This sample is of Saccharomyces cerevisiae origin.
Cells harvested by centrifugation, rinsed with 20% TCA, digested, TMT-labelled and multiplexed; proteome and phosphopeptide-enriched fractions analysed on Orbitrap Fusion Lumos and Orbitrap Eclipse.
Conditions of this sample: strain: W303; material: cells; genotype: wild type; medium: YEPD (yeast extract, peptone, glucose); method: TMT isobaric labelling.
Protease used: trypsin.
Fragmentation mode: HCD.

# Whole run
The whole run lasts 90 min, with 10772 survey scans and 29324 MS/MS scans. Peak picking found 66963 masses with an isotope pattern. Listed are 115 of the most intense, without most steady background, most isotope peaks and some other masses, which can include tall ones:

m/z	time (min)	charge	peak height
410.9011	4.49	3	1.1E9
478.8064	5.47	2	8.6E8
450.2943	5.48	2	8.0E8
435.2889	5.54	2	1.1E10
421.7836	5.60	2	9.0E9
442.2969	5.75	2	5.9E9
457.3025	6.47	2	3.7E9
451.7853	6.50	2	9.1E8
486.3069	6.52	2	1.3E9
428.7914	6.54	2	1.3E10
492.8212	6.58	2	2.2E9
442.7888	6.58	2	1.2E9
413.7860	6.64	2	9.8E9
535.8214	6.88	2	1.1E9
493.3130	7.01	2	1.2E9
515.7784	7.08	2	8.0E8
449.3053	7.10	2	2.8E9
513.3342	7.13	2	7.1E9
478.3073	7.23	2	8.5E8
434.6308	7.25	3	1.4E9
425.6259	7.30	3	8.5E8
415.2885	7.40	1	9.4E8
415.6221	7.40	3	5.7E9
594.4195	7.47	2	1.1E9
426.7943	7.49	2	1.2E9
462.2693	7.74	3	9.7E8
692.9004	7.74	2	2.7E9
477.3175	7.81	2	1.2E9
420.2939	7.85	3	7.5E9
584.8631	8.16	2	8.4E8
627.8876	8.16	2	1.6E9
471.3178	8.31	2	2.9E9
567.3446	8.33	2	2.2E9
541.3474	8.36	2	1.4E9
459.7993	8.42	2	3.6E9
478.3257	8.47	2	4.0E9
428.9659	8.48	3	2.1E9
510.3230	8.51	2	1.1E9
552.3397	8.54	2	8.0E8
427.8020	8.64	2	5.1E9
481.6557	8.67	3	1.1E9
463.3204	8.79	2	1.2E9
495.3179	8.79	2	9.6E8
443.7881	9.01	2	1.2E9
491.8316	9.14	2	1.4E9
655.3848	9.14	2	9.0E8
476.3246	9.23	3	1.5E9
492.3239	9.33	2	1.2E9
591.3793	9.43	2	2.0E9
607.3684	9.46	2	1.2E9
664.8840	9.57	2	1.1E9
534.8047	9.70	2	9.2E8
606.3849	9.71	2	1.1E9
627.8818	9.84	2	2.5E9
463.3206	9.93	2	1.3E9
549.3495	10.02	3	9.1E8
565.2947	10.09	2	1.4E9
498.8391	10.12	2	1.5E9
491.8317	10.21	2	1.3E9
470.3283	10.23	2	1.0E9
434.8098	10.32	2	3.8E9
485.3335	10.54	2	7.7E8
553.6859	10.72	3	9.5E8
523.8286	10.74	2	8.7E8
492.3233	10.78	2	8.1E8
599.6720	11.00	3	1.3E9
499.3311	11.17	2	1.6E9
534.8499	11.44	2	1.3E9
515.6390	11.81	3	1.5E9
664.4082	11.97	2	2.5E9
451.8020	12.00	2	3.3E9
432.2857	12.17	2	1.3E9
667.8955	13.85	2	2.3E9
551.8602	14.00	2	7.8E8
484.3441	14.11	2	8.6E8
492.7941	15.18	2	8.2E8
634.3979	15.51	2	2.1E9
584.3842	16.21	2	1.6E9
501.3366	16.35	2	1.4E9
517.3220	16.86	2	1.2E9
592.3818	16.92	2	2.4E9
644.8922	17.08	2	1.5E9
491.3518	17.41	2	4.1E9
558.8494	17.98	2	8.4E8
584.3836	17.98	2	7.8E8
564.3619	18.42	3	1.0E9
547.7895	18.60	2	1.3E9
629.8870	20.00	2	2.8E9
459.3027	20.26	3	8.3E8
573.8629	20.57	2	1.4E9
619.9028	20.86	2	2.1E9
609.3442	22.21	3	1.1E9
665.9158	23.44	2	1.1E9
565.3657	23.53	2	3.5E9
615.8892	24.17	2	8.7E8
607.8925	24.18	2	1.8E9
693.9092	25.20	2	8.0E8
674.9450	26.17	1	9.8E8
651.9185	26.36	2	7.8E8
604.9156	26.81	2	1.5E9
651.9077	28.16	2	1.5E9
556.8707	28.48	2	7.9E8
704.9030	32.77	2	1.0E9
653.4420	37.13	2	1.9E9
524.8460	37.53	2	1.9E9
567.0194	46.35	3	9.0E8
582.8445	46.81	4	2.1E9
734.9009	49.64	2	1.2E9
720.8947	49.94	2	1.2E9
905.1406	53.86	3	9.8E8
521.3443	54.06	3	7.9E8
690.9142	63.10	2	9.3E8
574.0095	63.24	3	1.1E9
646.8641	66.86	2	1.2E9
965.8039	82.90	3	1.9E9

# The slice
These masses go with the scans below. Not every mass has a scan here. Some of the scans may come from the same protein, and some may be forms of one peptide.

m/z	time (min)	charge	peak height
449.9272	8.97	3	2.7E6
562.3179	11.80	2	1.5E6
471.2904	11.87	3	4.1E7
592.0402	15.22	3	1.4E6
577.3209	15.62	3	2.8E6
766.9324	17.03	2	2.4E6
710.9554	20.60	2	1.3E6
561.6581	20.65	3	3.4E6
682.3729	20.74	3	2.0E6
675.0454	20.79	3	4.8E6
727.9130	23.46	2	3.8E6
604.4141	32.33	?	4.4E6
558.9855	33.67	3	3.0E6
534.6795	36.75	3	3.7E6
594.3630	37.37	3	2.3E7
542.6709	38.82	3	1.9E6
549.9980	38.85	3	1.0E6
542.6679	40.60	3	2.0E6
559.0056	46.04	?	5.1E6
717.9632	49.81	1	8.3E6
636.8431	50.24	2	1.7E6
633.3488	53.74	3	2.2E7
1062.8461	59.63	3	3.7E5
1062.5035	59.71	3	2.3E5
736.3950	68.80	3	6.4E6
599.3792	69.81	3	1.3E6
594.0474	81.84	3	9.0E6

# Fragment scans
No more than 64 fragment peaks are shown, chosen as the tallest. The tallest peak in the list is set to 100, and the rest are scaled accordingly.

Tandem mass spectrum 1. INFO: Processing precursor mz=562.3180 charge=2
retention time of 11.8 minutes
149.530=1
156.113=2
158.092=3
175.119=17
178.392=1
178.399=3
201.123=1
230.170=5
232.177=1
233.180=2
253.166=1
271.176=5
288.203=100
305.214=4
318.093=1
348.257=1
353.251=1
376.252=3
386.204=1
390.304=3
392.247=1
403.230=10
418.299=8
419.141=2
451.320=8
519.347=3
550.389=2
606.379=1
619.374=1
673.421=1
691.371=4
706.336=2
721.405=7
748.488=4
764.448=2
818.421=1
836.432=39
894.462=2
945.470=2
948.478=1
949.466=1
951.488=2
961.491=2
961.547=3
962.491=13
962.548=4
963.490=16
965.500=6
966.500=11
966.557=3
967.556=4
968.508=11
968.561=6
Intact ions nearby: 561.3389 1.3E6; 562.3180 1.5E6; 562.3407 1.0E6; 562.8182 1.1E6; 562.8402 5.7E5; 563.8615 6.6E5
Interpreted peaks: [(175.119, "y1+"), (288.203, "y2+"), (403.230, "y3+"), (706.336, "y6+"), (418.299, "b1+"), (519.347, "b2+"), (606.379, "b3+"), (721.405, "b4+"), (836.432, "b5+"), (158.092, "y1-NH3+"), (271.176, "y2-NH3+"), (386.204, "y3-NH3+"), (818.421, "b5-H2O+"), (390.304, "a1+"), (318.093, "internal-SDD"), (419.141, "internal-TSDD"), (305.214, "whole tag")]
Sequence: (tmtpro)-LTSDDIR, firm

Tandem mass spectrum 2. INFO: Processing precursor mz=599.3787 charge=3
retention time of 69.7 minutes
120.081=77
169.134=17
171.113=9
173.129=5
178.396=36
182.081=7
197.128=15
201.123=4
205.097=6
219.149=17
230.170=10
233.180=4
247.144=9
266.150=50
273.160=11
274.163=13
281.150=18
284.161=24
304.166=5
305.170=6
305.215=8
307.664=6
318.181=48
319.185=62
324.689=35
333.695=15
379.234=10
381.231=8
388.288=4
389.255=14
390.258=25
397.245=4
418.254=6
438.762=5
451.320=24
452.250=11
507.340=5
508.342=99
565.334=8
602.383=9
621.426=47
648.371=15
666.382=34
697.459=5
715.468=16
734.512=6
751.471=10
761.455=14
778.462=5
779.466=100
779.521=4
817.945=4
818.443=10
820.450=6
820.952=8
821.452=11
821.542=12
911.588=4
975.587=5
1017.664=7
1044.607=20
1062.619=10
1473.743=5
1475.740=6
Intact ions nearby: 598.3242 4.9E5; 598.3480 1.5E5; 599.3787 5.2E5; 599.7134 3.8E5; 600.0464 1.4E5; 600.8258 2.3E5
Interpreted peaks: [(451.320, "y1+"), (508.342, "y2+"), (621.426, "y3+"), (734.512, "y4+"), (821.542, "y5+"), (1017.664, "y7+"), (452.250, "b1+"), (565.334, "b2+"), (666.382, "b3+"), (779.466, "b4+"), (975.587, "b6+"), (1062.619, "b7+"), (602.383, "b3-CH4SO+"), (648.371, "b3-H2O+"), (715.468, "b4-CH4SO+"), (761.455, "b4-H2O+"), (911.588, "b6-CH4SO+"), (1044.607, "b7-H2O+"), (751.471, "a4+"), (266.150, "internal-PVS-H2O"), (284.161, "internal-PVS"), (397.245, "internal-IPVS"), (305.215, "whole tag")]
Sequence: (tmtpro)-M(ox)ITIPVSILGK(tmtpro), firm

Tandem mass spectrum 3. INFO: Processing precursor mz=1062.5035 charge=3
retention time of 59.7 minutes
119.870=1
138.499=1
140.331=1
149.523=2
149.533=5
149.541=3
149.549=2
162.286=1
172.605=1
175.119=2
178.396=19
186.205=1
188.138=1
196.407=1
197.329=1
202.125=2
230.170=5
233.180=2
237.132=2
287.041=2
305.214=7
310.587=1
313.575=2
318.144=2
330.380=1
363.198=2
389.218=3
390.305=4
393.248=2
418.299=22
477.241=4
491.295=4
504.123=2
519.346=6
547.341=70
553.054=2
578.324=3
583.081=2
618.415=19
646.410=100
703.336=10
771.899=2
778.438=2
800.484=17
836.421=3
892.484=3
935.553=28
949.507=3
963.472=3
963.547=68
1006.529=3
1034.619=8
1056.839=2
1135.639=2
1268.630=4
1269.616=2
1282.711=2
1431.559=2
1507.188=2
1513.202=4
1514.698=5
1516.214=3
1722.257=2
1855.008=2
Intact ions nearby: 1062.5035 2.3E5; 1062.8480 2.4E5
Interpreted peaks: [(175.119, "y1+"), (363.198, "y3+"), (477.241, "y4+"), (703.336, "y6+"), (1135.639, "y7+"), (1282.711, "y8+"), (771.899, "y10++"), (836.421, "y11++"), (491.295, "b1+"), (578.324, "b2+"), (778.438, "b4+"), (892.484, "b5+"), (1006.529, "b6+"), (1268.630, "b8+"), (1514.698, "b10+"), (1056.839, "parent-NH3+++"), (305.214, "whole tag")]
Sequence: (tmtpro)-WSSLNNFDMDEMEFK(tmtpro)PENSTR, good

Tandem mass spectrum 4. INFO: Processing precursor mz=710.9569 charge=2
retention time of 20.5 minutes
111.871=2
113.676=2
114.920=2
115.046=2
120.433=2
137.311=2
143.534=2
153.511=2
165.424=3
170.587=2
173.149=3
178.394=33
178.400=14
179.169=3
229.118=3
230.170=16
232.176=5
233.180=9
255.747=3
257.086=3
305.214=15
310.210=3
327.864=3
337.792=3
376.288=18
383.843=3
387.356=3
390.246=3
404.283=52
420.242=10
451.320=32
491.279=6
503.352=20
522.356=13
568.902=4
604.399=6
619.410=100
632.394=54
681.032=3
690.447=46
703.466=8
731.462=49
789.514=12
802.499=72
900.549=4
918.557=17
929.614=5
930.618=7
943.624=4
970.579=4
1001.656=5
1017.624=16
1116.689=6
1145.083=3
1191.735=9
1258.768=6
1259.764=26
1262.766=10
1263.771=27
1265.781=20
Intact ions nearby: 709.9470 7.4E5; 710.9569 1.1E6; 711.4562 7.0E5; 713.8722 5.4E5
Interpreted peaks: [(451.320, "y1+"), (522.356, "y2+"), (619.410, "y3+"), (690.447, "y4+"), (789.514, "y5+"), (918.557, "y6+"), (1017.624, "y7+"), (404.283, "b1+"), (503.352, "b2+"), (632.394, "b3+"), (731.462, "b4+"), (802.499, "b5+"), (900.549, "y6-H2O+"), (376.288, "a1+"), (604.399, "a3+"), (703.466, "a4+"), (229.118, "internal-VE"), (305.214, "whole tag")]
Sequence: (tmtpro)-VVEVAPAK(tmtpro), firm

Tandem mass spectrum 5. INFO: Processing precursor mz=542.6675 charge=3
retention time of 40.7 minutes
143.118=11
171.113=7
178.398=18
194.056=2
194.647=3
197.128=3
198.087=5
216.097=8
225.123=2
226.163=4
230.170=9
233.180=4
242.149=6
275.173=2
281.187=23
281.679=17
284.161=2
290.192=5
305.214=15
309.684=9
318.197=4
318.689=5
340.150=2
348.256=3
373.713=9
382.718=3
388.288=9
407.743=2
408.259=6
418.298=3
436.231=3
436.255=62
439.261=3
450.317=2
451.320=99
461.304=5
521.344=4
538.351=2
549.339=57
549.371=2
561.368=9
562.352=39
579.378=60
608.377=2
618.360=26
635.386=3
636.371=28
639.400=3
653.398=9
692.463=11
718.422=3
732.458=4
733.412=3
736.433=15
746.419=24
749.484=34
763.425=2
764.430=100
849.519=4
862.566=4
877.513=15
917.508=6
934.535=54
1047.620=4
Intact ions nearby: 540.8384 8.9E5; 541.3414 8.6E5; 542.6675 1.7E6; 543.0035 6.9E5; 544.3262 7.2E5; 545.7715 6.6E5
Interpreted peaks: [(451.320, "y1+"), (226.163, "y1++"), (579.378, "y2+"), (290.192, "y2++"), (692.463, "y3+"), (749.484, "y4+"), (862.566, "y5+"), (436.255, "b1+"), (549.339, "b2+"), (636.371, "b3+"), (764.430, "b4+"), (877.513, "b5+"), (934.535, "b6+"), (1047.620, "b7+"), (561.368, "y2-H2O+"), (562.352, "y2-NH3+"), (281.679, "y2-NH3++"), (732.458, "y4-NH3+"), (618.360, "b3-H2O+"), (746.419, "b4-H2O+"), (917.508, "b6-NH3+"), (408.259, "a1+"), (521.344, "a2+"), (608.377, "a3+"), (736.433, "a4+"), (849.519, "a5+"), (143.118, "internal-LG-CO"), (171.113, "internal-LG"), (198.087, "internal-SQ-H2O"), (216.097, "internal-SQ"), (242.149, "internal-QL"), (305.214, "whole tag")]
Sequence: (tmtpro)-MISQLGLQK(tmtpro), firm

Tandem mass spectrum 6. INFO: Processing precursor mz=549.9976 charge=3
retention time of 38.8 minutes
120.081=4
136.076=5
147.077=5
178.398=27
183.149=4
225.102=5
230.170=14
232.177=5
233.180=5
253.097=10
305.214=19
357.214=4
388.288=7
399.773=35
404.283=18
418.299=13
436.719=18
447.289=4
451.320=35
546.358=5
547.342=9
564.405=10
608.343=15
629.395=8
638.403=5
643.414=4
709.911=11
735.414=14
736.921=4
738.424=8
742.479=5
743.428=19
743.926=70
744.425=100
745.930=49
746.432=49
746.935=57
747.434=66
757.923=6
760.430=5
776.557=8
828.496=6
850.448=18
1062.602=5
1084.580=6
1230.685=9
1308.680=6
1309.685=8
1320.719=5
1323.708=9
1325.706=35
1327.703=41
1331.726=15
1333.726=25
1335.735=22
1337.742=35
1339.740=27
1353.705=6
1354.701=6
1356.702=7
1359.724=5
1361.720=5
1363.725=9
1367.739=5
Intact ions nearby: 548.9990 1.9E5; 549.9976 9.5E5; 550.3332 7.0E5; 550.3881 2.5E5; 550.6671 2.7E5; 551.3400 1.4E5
Interpreted peaks: [(451.320, "y1+"), (564.405, "y2+"), (776.557, "y4+"), (1230.685, "y8+"), (418.299, "b1+"), (547.342, "b2+"), (735.414, "b4+"), (1084.580, "b7+"), (305.214, "whole tag")]
Sequence: (tmtpro)-IESTDIVLK(tmtpro) and a sodium ion in place of a proton (+21.982 Da), position not fixed by the fragments, tentative

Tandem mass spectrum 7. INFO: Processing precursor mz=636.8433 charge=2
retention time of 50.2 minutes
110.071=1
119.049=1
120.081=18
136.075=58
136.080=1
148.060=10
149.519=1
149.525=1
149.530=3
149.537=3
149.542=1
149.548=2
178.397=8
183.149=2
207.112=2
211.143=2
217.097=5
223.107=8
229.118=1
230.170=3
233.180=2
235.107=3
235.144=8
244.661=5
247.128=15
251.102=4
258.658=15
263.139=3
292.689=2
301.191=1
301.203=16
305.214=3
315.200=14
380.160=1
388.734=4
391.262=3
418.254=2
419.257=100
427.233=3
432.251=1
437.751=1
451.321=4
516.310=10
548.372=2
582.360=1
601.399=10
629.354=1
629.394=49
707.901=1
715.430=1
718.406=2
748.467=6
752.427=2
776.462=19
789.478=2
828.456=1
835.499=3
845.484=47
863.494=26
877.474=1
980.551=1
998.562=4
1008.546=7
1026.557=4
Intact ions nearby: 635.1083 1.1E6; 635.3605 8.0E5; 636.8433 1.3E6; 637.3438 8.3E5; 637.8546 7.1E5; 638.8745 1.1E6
Interpreted peaks: [(148.060, "y1+"), (247.128, "y2+"), (419.257, "b1+"), (516.310, "b2+"), (629.394, "b3+"), (776.462, "b4+"), (863.494, "b5+"), (1026.557, "b6+"), (229.118, "y2-H2O+"), (845.484, "b5-H2O+"), (1008.546, "b6-H2O+"), (391.262, "a1+"), (601.399, "a3+"), (748.467, "a4+"), (835.499, "a5+"), (998.562, "a6+"), (183.149, "internal-PL-CO"), (207.112, "internal-FS-CO"), (211.143, "internal-PL"), (217.097, "internal-FS-H2O"), (223.107, "internal-SY-CO"), (235.107, "internal-FS"), (235.144, "internal-YV-CO"), (251.102, "internal-SY"), (263.139, "internal-YV"), (120.081, "imm(F)"), (136.075, "imm(Y)"), (305.214, "whole tag")]
Sequence: (tmtpro)-NPLFSYVE, firm

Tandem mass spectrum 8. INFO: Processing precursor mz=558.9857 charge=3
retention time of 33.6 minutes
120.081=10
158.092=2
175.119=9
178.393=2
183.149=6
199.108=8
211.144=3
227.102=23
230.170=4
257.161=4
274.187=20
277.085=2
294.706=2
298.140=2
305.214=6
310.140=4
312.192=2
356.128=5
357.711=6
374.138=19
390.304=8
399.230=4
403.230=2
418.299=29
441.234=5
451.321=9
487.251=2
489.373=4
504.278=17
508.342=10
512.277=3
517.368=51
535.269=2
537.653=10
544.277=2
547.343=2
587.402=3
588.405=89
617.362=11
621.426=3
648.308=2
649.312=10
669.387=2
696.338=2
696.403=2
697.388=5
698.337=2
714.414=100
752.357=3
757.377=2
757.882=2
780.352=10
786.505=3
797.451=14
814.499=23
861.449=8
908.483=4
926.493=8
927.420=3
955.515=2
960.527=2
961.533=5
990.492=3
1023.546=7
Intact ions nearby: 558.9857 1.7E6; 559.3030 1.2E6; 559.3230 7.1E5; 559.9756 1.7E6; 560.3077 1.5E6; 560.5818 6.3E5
Interpreted peaks: [(175.119, "y1+"), (274.187, "y2+"), (403.230, "y3+"), (504.278, "y4+"), (617.362, "y5+"), (714.414, "y6+"), (357.711, "y6++"), (861.449, "y7+"), (990.492, "y8+"), (544.277, "y9++"), (418.299, "b1+"), (517.368, "b2+"), (588.405, "b3+"), (814.499, "b5+"), (961.533, "b6+"), (158.092, "y1-NH3+"), (257.161, "y2-NH3+"), (487.251, "y4-NH3+"), (696.403, "y6-H2O+"), (697.388, "y6-NH3+"), (797.451, "y7-CH4SO+"), (926.493, "y8-CH4SO+"), (1023.546, "y9-CH4SO+"), (512.277, "y9-CH4SO++"), (535.269, "y9-H2O++"), (390.304, "a1+"), (489.373, "a2+"), (786.505, "a5+"), (537.653, "parent-CH4SO+++"), (183.149, "internal-PL-CO"), (199.108, "internal-PE-CO"), (211.144, "internal-PL"), (227.102, "internal-PE"), (277.085, "internal-EM(ox)"), (298.140, "internal-APE"), (312.192, "internal-PLT"), (356.128, "internal-PEM(ox)-H2O"), (374.138, "internal-PEM(ox)"), (441.234, "internal-PLTE"), (305.214, "whole tag")]
Sequence: (tmtpro)-LVAPEM(ox)PLTEVR, firm

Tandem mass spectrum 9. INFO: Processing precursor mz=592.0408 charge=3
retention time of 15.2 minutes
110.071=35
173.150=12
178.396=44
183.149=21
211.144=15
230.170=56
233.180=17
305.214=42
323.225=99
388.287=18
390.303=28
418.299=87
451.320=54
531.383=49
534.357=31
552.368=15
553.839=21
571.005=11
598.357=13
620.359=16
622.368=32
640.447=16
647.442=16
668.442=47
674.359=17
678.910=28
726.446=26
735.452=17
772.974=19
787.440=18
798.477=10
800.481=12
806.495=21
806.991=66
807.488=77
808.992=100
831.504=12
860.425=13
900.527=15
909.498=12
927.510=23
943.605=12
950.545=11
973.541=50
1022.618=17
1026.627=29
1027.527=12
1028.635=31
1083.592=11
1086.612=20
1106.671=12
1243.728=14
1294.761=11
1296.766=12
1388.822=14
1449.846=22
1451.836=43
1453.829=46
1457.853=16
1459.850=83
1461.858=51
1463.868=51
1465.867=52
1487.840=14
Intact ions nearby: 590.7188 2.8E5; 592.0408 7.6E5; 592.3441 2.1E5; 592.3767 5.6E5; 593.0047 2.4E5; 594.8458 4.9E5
Interpreted peaks: [(451.320, "y1+"), (552.368, "y2+"), (1106.671, "y8+"), (553.839, "y8++"), (1243.728, "y9+"), (622.368, "y9++"), (678.910, "y10++"), (418.299, "b1+"), (531.383, "b2+"), (668.442, "b3+"), (534.357, "y2-H2O+"), (647.442, "y3-H2O+"), (390.303, "a1+"), (640.447, "a3+"), (110.071, "imm(H)"), (305.214, "whole tag")]
Sequence: (tmtpro)-LLHTAATPITK(tmtpro), tentative

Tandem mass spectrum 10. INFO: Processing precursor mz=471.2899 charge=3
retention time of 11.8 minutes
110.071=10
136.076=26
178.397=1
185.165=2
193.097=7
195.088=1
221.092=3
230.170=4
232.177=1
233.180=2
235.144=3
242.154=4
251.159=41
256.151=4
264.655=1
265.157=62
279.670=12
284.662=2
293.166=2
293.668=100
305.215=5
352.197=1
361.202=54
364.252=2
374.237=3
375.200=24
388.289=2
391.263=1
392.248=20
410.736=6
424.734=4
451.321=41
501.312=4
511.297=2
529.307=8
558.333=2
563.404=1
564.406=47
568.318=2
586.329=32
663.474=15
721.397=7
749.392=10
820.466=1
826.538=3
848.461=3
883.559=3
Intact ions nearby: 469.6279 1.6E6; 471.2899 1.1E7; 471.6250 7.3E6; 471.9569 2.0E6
Interpreted peaks: [(451.321, "y1+"), (564.406, "y2+"), (663.474, "y3+"), (826.538, "y4+"), (883.559, "y5+"), (392.248, "b1+"), (529.307, "b2+"), (265.157, "b2++"), (586.329, "b3+"), (293.668, "b3++"), (749.392, "b4+"), (375.200, "b4++"), (848.461, "b5+"), (424.734, "b5++"), (511.297, "b2-H2O+"), (256.151, "b2-H2O++"), (568.318, "b3-H2O+"), (284.662, "b3-H2O++"), (364.252, "a1+"), (501.312, "a2+"), (558.333, "a3+"), (721.397, "a4+"), (820.466, "a5+"), (193.097, "internal-GY-CO"), (195.088, "internal-HG"), (221.092, "internal-GY"), (110.071, "imm(H)"), (136.076, "imm(Y)"), (305.215, "whole tag")]
Sequence: (tmtpro)-SHGYVLK(tmtpro), firm

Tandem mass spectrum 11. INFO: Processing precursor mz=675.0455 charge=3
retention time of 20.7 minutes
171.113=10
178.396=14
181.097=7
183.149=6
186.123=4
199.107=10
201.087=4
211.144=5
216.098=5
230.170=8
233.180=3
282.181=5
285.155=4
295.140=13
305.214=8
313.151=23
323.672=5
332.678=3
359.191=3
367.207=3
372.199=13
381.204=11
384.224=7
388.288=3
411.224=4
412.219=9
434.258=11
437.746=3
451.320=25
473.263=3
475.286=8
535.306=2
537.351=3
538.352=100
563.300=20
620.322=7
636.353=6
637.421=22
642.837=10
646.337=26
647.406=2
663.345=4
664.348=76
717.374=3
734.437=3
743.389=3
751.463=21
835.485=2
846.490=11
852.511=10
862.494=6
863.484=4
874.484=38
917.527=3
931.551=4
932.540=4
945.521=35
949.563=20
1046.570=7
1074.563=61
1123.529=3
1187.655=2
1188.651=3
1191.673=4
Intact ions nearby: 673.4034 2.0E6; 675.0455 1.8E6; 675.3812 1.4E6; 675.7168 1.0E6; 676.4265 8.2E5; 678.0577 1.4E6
Interpreted peaks: [(451.320, "y1+"), (538.352, "y2+"), (637.421, "y3+"), (751.463, "y4+"), (852.511, "y5+"), (949.563, "y6+"), (475.286, "y6++"), (434.258, "b1+"), (563.300, "b2+"), (664.348, "b3+"), (874.484, "b5+"), (945.521, "b6+"), (1074.563, "b7+"), (734.437, "y4-NH3+"), (835.485, "y5-NH3+"), (931.551, "y6-H2O+"), (932.540, "y6-NH3+"), (646.337, "b3-H2O+"), (743.389, "b4-H2O+"), (535.306, "a2+"), (636.353, "a3+"), (846.490, "a5+"), (917.527, "a6+"), (1046.570, "a7+"), (171.113, "internal-TP-CO"), (181.097, "internal-TP-H2O"), (183.149, "internal-PL-CO"), (199.107, "internal-TP"), (201.087, "internal-AE"), (211.144, "internal-PL"), (216.098, "internal-TN"), (282.181, "internal-PLA"), (295.140, "internal-PTN-H2O"), (313.151, "internal-PTN"), (411.224, "internal-PLAE"), (412.219, "internal-PTNV"), (305.214, "whole tag")]
Sequence: (tmtpro)-EETPLAEPTNVSK(tmtpro), firm

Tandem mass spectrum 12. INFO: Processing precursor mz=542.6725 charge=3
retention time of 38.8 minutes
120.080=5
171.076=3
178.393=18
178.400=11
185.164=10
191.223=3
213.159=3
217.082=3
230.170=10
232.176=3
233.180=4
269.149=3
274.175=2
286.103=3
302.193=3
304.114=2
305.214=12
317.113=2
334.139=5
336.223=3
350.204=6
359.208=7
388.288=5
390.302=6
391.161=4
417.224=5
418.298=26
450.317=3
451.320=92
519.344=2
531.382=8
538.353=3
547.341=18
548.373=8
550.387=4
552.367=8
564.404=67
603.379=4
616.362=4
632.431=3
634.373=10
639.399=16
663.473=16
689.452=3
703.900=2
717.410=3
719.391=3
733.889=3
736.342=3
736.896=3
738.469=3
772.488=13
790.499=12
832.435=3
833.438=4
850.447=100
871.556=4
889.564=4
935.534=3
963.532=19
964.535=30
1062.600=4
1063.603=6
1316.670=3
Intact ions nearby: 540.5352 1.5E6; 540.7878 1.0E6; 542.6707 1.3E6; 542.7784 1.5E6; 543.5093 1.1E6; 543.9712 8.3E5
Interpreted peaks: [(451.320, "y1+"), (564.404, "y2+"), (663.473, "y3+"), (418.298, "b1+"), (547.341, "b2+"), (634.373, "b3+"), (850.447, "b5+"), (963.532, "b6+"), (1062.600, "b7+"), (616.362, "b3-H2O+"), (717.410, "b4-H2O+"), (832.435, "b5-H2O+"), (390.302, "a1+"), (519.344, "a2+"), (935.534, "a6+"), (185.164, "internal-IV-CO"), (213.159, "internal-IV"), (217.082, "internal-ES"), (286.103, "internal-STD-H2O"), (304.114, "internal-STD"), (305.214, "whole tag")]
Sequence: (tmtpro)-IESTDIVLK(tmtpro), good

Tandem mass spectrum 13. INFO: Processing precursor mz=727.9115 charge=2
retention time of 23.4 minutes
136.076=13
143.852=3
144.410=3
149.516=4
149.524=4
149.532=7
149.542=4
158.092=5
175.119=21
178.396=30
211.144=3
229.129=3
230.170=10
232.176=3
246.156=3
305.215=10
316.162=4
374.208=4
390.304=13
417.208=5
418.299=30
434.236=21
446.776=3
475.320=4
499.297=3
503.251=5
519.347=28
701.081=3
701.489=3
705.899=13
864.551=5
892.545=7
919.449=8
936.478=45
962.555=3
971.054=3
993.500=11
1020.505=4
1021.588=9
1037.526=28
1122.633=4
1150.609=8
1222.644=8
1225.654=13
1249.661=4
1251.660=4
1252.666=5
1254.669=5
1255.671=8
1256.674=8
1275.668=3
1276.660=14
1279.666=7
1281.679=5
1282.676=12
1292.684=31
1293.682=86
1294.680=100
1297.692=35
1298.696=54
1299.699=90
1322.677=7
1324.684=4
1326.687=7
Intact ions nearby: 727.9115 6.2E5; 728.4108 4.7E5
Interpreted peaks: [(175.119, "y1+"), (246.156, "y2+"), (434.236, "y4+"), (936.478, "y8+"), (1037.526, "y9+"), (418.299, "b1+"), (519.347, "b2+"), (892.545, "b5+"), (1021.588, "b6+"), (1122.633, "b7+"), (158.092, "y1-NH3+"), (229.129, "y2-NH3+"), (316.162, "y3-NH3+"), (417.208, "y4-NH3+"), (919.449, "y8-NH3+"), (1020.505, "y9-NH3+"), (390.304, "a1+"), (864.551, "a5+"), (374.208, "internal-PLY"), (503.251, "internal-PLYE"), (136.076, "imm(Y)"), (305.215, "whole tag")]
Sequence: (tmtpro)-LTPLYETSAR, good

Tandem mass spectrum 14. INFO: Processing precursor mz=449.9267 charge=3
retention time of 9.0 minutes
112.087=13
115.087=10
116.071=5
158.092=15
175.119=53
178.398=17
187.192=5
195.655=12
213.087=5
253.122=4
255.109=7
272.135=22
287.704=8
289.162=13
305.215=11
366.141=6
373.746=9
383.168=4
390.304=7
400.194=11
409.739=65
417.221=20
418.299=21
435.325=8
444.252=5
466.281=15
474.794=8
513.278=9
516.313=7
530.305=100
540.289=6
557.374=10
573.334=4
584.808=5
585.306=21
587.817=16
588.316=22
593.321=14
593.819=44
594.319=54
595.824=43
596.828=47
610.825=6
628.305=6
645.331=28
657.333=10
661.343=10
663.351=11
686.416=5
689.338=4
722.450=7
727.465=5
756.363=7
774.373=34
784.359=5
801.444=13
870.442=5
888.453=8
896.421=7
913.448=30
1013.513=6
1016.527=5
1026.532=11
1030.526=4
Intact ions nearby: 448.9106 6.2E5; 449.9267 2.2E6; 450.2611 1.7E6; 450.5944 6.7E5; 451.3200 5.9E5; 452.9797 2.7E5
Interpreted peaks: [(175.119, "y1+"), (289.162, "y2+"), (417.221, "y3+"), (530.305, "y4+"), (645.331, "y5+"), (774.373, "y6+"), (418.299, "b1+"), (287.704, "b2++"), (409.739, "b4++"), (466.281, "b5++"), (158.092, "y1-NH3+"), (272.135, "y2-NH3+"), (400.194, "y3-NH3+"), (513.278, "y4-NH3+"), (628.305, "y5-NH3+"), (756.363, "y6-H2O+"), (913.448, "y7-NH3+"), (557.374, "b2-NH3+"), (686.416, "b3-NH3+"), (801.444, "b4-NH3+"), (390.304, "a1+"), (444.252, "parent-NH3+++"), (112.087, "imm(R-NH3)"), (305.215, "whole tag")]
Sequence: (tmtpro)-IREDLQNR, firm

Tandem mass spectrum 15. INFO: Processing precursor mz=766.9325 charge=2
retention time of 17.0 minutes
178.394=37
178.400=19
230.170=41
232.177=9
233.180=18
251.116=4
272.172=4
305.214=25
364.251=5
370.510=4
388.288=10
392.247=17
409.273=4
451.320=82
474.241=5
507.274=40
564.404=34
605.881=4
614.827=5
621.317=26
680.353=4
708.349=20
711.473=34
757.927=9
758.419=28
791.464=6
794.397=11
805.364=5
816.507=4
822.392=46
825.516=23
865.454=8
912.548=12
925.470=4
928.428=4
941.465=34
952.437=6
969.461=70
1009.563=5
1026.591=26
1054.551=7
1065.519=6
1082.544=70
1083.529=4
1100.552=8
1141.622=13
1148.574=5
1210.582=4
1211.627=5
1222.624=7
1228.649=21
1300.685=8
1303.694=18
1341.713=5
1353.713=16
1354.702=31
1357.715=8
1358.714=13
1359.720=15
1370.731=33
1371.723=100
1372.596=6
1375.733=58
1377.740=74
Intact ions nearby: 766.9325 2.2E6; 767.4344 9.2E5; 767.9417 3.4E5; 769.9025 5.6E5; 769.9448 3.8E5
Interpreted peaks: [(451.320, "y1+"), (564.404, "y2+"), (711.473, "y3+"), (825.516, "y4+"), (912.548, "y5+"), (1026.591, "y6+"), (1141.622, "y7+"), (392.247, "b1+"), (507.274, "b2+"), (621.317, "b3+"), (708.349, "b4+"), (822.392, "b5+"), (969.461, "b6+"), (1082.544, "b7+"), (1009.563, "y6-NH3+"), (805.364, "b5-NH3+"), (952.437, "b6-NH3+"), (1065.519, "b7-NH3+"), (364.251, "a1+"), (680.353, "a4+"), (794.397, "a5+"), (941.465, "a6+"), (1054.551, "a7+"), (757.927, "parent-H2O++"), (758.419, "parent-NH3++"), (305.214, "whole tag")]
Sequence: (tmtpro)-SDNSNFLK(tmtpro), firm

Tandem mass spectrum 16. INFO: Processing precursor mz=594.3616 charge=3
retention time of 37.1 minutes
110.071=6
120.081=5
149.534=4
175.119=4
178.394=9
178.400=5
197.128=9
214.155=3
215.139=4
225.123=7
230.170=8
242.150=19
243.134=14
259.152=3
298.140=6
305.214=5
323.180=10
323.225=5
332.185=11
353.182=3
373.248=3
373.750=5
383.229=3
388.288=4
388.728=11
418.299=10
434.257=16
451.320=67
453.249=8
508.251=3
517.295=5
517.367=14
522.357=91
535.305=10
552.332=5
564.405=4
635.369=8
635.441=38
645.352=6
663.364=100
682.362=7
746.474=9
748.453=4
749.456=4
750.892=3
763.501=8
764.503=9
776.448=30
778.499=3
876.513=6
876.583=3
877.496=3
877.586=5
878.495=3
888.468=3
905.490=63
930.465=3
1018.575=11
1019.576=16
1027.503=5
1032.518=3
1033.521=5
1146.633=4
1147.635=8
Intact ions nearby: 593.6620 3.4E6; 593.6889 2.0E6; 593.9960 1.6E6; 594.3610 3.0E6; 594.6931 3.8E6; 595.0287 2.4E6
Interpreted peaks: [(451.320, "y1+"), (522.357, "y2+"), (635.441, "y3+"), (763.501, "y4+"), (876.583, "y5+"), (434.257, "b1+"), (535.305, "b2+"), (663.364, "b3+"), (776.448, "b4+"), (905.490, "b5+"), (1018.575, "b6+"), (1146.633, "b7+"), (746.474, "y4-NH3+"), (517.295, "b2-H2O+"), (645.352, "b3-H2O+"), (888.468, "b5-NH3+"), (635.369, "a3+"), (748.453, "a4+"), (877.496, "a5+"), (214.155, "internal-QI-CO"), (215.139, "internal-IE-CO"), (225.123, "internal-IE-H2O"), (242.150, "internal-QI"), (243.134, "internal-IE"), (305.214, "whole tag"), (878.495, "a5+ 13C")]
Sequence: (tmtpro)-ETQIELQLAK(tmtpro), firm

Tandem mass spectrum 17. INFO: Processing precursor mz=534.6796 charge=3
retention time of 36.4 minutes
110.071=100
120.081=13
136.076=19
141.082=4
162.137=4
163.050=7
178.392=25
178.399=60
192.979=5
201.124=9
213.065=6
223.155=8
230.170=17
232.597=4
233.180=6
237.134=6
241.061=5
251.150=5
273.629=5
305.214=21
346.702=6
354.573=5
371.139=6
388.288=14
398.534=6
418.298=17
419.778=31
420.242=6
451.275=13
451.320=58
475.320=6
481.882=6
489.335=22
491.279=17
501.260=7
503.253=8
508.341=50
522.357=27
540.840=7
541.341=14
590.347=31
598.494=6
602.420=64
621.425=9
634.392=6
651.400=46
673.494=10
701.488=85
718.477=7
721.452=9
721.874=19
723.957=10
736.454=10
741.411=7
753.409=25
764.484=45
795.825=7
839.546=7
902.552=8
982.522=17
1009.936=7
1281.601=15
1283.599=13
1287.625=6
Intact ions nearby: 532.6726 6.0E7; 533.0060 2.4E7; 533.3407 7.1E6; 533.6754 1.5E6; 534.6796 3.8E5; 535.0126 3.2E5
Interpreted peaks: [(451.320, "y1+"), (522.357, "y2+"), (651.400, "y3+"), (764.484, "y4+"), (451.275, "y5++"), (418.298, "b1+"), (489.335, "b2+"), (602.420, "b3+"), (701.488, "b4+"), (419.778, "b5++"), (540.840, "b7++"), (673.494, "a4+"), (223.155, "internal-HL-CO"), (237.134, "internal-VH"), (251.150, "internal-HL"), (110.071, "imm(H)"), (305.214, "whole tag")]
Sequence: (tmtpro)-IALVHLEAK(tmtpro), firm

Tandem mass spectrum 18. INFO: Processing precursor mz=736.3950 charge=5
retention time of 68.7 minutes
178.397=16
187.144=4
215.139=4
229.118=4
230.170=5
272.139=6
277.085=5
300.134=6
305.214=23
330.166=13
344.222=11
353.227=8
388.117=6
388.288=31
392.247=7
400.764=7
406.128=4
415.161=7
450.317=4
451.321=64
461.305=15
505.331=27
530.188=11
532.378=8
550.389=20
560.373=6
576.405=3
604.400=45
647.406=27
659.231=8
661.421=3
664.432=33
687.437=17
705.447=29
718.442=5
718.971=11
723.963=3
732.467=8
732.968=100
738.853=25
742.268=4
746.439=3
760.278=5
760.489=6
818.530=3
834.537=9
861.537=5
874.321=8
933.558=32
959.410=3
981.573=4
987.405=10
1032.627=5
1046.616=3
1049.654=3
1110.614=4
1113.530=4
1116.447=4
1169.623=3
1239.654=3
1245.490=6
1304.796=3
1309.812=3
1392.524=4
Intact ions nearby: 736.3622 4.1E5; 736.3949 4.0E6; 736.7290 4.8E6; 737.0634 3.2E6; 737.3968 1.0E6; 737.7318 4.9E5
Interpreted peaks: none
Sequence: no reliable match

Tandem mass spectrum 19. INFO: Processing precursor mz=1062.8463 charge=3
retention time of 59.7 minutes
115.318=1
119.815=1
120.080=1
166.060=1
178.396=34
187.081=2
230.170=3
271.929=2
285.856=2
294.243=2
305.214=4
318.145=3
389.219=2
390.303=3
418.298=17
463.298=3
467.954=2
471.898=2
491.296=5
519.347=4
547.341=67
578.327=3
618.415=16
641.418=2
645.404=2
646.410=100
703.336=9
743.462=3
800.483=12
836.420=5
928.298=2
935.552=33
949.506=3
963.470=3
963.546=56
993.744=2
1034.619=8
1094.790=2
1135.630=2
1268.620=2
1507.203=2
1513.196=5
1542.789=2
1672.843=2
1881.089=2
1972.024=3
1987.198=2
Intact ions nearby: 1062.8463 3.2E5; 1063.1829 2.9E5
Interpreted peaks: [(703.336, "y6+"), (1135.630, "y7+"), (1542.789, "y10+"), (836.420, "y11++"), (491.296, "b1+"), (578.327, "b2+"), (1268.620, "b8+"), (463.298, "a1+"), (120.080, "imm(F)"), (305.214, "whole tag")]
Sequence: (tmtpro)-WSSLNNFDMDEMEFK(tmtpro)PENSTR via the M+1 peak, good

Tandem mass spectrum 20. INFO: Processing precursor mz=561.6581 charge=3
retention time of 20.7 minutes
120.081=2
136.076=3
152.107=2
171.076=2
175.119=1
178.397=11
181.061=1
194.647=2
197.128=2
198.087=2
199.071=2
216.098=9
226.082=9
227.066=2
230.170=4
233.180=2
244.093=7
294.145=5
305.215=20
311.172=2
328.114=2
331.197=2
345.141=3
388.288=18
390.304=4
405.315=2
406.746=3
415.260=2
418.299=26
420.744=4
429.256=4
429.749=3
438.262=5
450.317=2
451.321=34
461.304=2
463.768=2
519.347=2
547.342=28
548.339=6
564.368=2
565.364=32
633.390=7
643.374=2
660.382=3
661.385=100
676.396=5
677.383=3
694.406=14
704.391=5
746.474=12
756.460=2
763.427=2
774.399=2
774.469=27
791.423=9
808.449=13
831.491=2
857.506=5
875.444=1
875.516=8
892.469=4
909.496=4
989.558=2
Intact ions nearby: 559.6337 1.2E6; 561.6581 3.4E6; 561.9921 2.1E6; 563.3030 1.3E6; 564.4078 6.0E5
Interpreted peaks: [(451.321, "y1+"), (565.364, "y2+"), (694.406, "y3+"), (808.449, "y4+"), (909.496, "y5+"), (418.299, "b1+"), (547.342, "b2+"), (661.385, "b3+"), (774.469, "b4+"), (875.516, "b5+"), (989.558, "b6+"), (548.339, "y2-NH3+"), (676.396, "y3-H2O+"), (677.383, "y3-NH3+"), (791.423, "y4-NH3+"), (892.469, "y5-NH3+"), (643.374, "b3-H2O+"), (756.460, "b4-H2O+"), (857.506, "b5-H2O+"), (390.304, "a1+"), (519.347, "a2+"), (633.390, "a3+"), (746.474, "a4+"), (198.087, "internal-TN-H2O"), (216.098, "internal-TN"), (226.082, "internal-EN-H2O"), (244.093, "internal-EN"), (345.141, "internal-TNE"), (305.215, "whole tag")]
Sequence: (tmtpro)-LENLTNENK(tmtpro), firm

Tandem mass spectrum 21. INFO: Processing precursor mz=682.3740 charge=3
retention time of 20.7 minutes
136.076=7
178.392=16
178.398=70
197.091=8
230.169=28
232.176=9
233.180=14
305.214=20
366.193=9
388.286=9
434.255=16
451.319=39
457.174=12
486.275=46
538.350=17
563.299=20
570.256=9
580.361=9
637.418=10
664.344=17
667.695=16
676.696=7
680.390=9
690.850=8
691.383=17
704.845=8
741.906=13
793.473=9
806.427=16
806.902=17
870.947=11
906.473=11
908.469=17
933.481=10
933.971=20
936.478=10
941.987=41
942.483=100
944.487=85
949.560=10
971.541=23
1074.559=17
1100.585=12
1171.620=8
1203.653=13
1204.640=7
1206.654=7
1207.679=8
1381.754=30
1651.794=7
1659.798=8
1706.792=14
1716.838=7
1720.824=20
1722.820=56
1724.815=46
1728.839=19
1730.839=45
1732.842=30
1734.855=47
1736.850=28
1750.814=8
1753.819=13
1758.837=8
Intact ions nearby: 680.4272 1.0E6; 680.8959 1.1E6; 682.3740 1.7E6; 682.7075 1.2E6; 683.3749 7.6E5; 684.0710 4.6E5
Interpreted peaks: none
Sequence: no confident match

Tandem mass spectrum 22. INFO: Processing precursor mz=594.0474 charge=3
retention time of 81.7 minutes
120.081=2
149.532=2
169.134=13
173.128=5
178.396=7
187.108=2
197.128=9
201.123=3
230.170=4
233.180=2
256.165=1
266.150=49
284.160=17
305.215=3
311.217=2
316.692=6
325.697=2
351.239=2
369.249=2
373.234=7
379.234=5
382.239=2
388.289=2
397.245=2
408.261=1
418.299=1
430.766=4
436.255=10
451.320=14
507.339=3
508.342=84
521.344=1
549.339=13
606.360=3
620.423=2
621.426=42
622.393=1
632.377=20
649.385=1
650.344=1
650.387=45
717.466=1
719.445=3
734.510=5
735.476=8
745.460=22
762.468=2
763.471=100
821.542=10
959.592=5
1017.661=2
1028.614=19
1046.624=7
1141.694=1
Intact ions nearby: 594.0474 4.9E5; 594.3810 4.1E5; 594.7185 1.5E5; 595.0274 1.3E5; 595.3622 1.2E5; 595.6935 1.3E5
Compared with scan 2, the neutral mass is about 15.99 Da lighter. The peaks in common include scan 2's y1+, y2+, y3+, y4+, y5+ and y7+. Shifted by that mass: that scan's b1+ to 436.255, b2+ to 549.339, b3+ to 650.387, b4+ to 763.471, b6+ to 959.592.
Interpreted peaks: [(451.320, "y1+"), (508.342, "y2+"), (621.426, "y3+"), (311.217, "y3++"), (734.510, "y4+"), (821.542, "y5+"), (1017.661, "y7+"), (436.255, "b1+"), (549.339, "b2+"), (650.387, "b3+"), (763.471, "b4+"), (959.592, "b6+"), (1046.624, "b7+"), (632.377, "b3-H2O+"), (745.460, "b4-H2O+"), (1028.614, "b7-H2O+"), (1141.694, "b8-H2O+"), (408.261, "a1+"), (521.344, "a2+"), (622.393, "a3+"), (735.476, "a4+"), (169.134, "internal-PV-CO"), (173.128, "internal-SI-CO"), (187.108, "internal-VS"), (197.128, "internal-PV"), (201.123, "internal-SI"), (266.150, "internal-PVS-H2O"), (284.160, "internal-PVS"), (397.245, "internal-IPVS"), (305.215, "whole tag")]
Sequence: (tmtpro)-MITIPVSILGK(tmtpro), firm

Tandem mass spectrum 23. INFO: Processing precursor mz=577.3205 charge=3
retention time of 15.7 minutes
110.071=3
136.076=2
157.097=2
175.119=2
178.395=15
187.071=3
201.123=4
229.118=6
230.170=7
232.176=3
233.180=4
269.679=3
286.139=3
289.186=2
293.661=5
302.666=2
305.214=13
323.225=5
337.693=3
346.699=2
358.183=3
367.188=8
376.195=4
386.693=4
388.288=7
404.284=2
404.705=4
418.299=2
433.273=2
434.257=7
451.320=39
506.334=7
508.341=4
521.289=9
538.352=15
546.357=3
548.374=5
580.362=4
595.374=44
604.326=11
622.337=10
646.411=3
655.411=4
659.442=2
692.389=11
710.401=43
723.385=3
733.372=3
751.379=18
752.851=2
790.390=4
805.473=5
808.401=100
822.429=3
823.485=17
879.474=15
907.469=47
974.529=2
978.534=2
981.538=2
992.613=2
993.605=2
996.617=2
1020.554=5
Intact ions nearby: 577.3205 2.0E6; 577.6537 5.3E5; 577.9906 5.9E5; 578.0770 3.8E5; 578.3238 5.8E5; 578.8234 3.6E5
Interpreted peaks: [(451.320, "y1+"), (538.352, "y2+"), (269.679, "y2++"), (595.374, "y3+"), (710.401, "y4+"), (823.485, "y5+"), (434.257, "b1+"), (521.289, "b2+"), (622.337, "b3+"), (751.379, "b4+"), (808.401, "b5+"), (907.469, "b6+"), (1020.554, "b7+"), (289.186, "y3-H2O++"), (692.389, "y4-H2O+"), (346.699, "y4-H2O++"), (805.473, "y5-H2O+"), (604.326, "b3-H2O+"), (733.372, "b4-H2O+"), (790.390, "b5-H2O+"), (723.385, "a4+"), (879.474, "a6+"), (157.097, "internal-GV"), (187.071, "internal-EG"), (201.123, "internal-LD-CO"), (229.118, "internal-LD"), (286.139, "internal-EGV"), (305.214, "whole tag")]
Sequence: (tmtpro)-ESTEGVLDGSK(tmtpro), firm

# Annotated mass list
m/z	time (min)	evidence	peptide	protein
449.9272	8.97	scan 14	(tmtpro)-IREDLQNR	PYC2 (or a close relative)
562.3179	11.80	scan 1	(tmtpro)-LTSDDIR	PYC2
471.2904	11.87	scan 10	(tmtpro)-SHGYVLK(tmtpro)	YBR085C-A
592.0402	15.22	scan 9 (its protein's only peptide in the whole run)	(tmtpro)-LLHTAATPITK(tmtpro) (uncertain)	EAF1, if the peptide is right (rests on one peptide)
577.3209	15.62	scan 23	(tmtpro)-ESTEGVLDGSK(tmtpro)	CRP1
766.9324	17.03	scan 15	(tmtpro)-SDNSNFLK(tmtpro)	TFG2
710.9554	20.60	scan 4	(tmtpro)-VVEVAPAK(tmtpro)	PYC2 (or a close relative)
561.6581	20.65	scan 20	(tmtpro)-LENLTNENK(tmtpro)	MUM2
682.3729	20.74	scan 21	unknown	-
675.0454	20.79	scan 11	(tmtpro)-EETPLAEPTNVSK(tmtpro)	CRP1
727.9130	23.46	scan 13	(tmtpro)-LTPLYETSAR	SLK19
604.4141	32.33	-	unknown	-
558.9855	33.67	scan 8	(tmtpro)-LVAPEM(ox)PLTEVR	MRPL40
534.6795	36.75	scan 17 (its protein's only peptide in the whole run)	(tmtpro)-IALVHLEAK(tmtpro)	TIM21 (rests on one peptide)
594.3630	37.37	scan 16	(tmtpro)-ETQIELQLAK(tmtpro)	MUM2
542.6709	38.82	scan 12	(tmtpro)-IESTDIVLK(tmtpro)	SLK19
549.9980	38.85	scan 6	(tmtpro)-IESTDIVLK(tmtpro), carrying a sodium ion in place of a proton (+21.982 Da) at an undetermined site (only a guess)	SLK19, if the peptide is right
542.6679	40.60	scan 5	(tmtpro)-MISQLGLQK(tmtpro)	SUI1
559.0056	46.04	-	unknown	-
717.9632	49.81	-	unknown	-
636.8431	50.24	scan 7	(tmtpro)-NPLFSYVE	RPL31A (or a close relative)
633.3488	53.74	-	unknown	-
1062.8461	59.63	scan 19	(tmtpro)-WSSLNNFDMDEMEFK(tmtpro)PENSTR via the M+1 peak	MSI1
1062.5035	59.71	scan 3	(tmtpro)-WSSLNNFDMDEMEFK(tmtpro)PENSTR	MSI1
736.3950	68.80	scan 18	unknown	-
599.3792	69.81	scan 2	(tmtpro)-M(ox)ITIPVSILGK(tmtpro)	MRPL40
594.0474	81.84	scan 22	(tmtpro)-MITIPVSILGK(tmtpro)	MRPL40

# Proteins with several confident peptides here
- Scans 1, 4 and 14: 3 peptides of Pyruvate carboxylase 2 (PYC2, P32327). These scans cover residues 259-266, 917-923 and 982-989 of its 1180 residues. 2 of the peptides could also come from a close relative.
- Scans 2, 8 and 22: 2 peptides of Large ribosomal subunit protein uL24m (MRPL40, P36534). These scans cover residues 119-129 and 246-257 of its 297 residues.
- Scans 11 and 23: 2 peptides of Cruciform DNA-recognizing protein 1 (CRP1, P38845). These scans cover residues 180-192 and 342-352 of its 465 residues.
- Scans 12 and 13: 2 peptides of Kinetochore protein SLK19 (SLK19, Q08581). These scans cover residues 272-281 and 471-479 of its 821 residues. Scan 6 may belong here too.
- Scans 16 and 20: 2 peptides of Protein MUM2 (MUM2, P38236). These scans cover residues 307-315 and 328-337 of its 366 residues.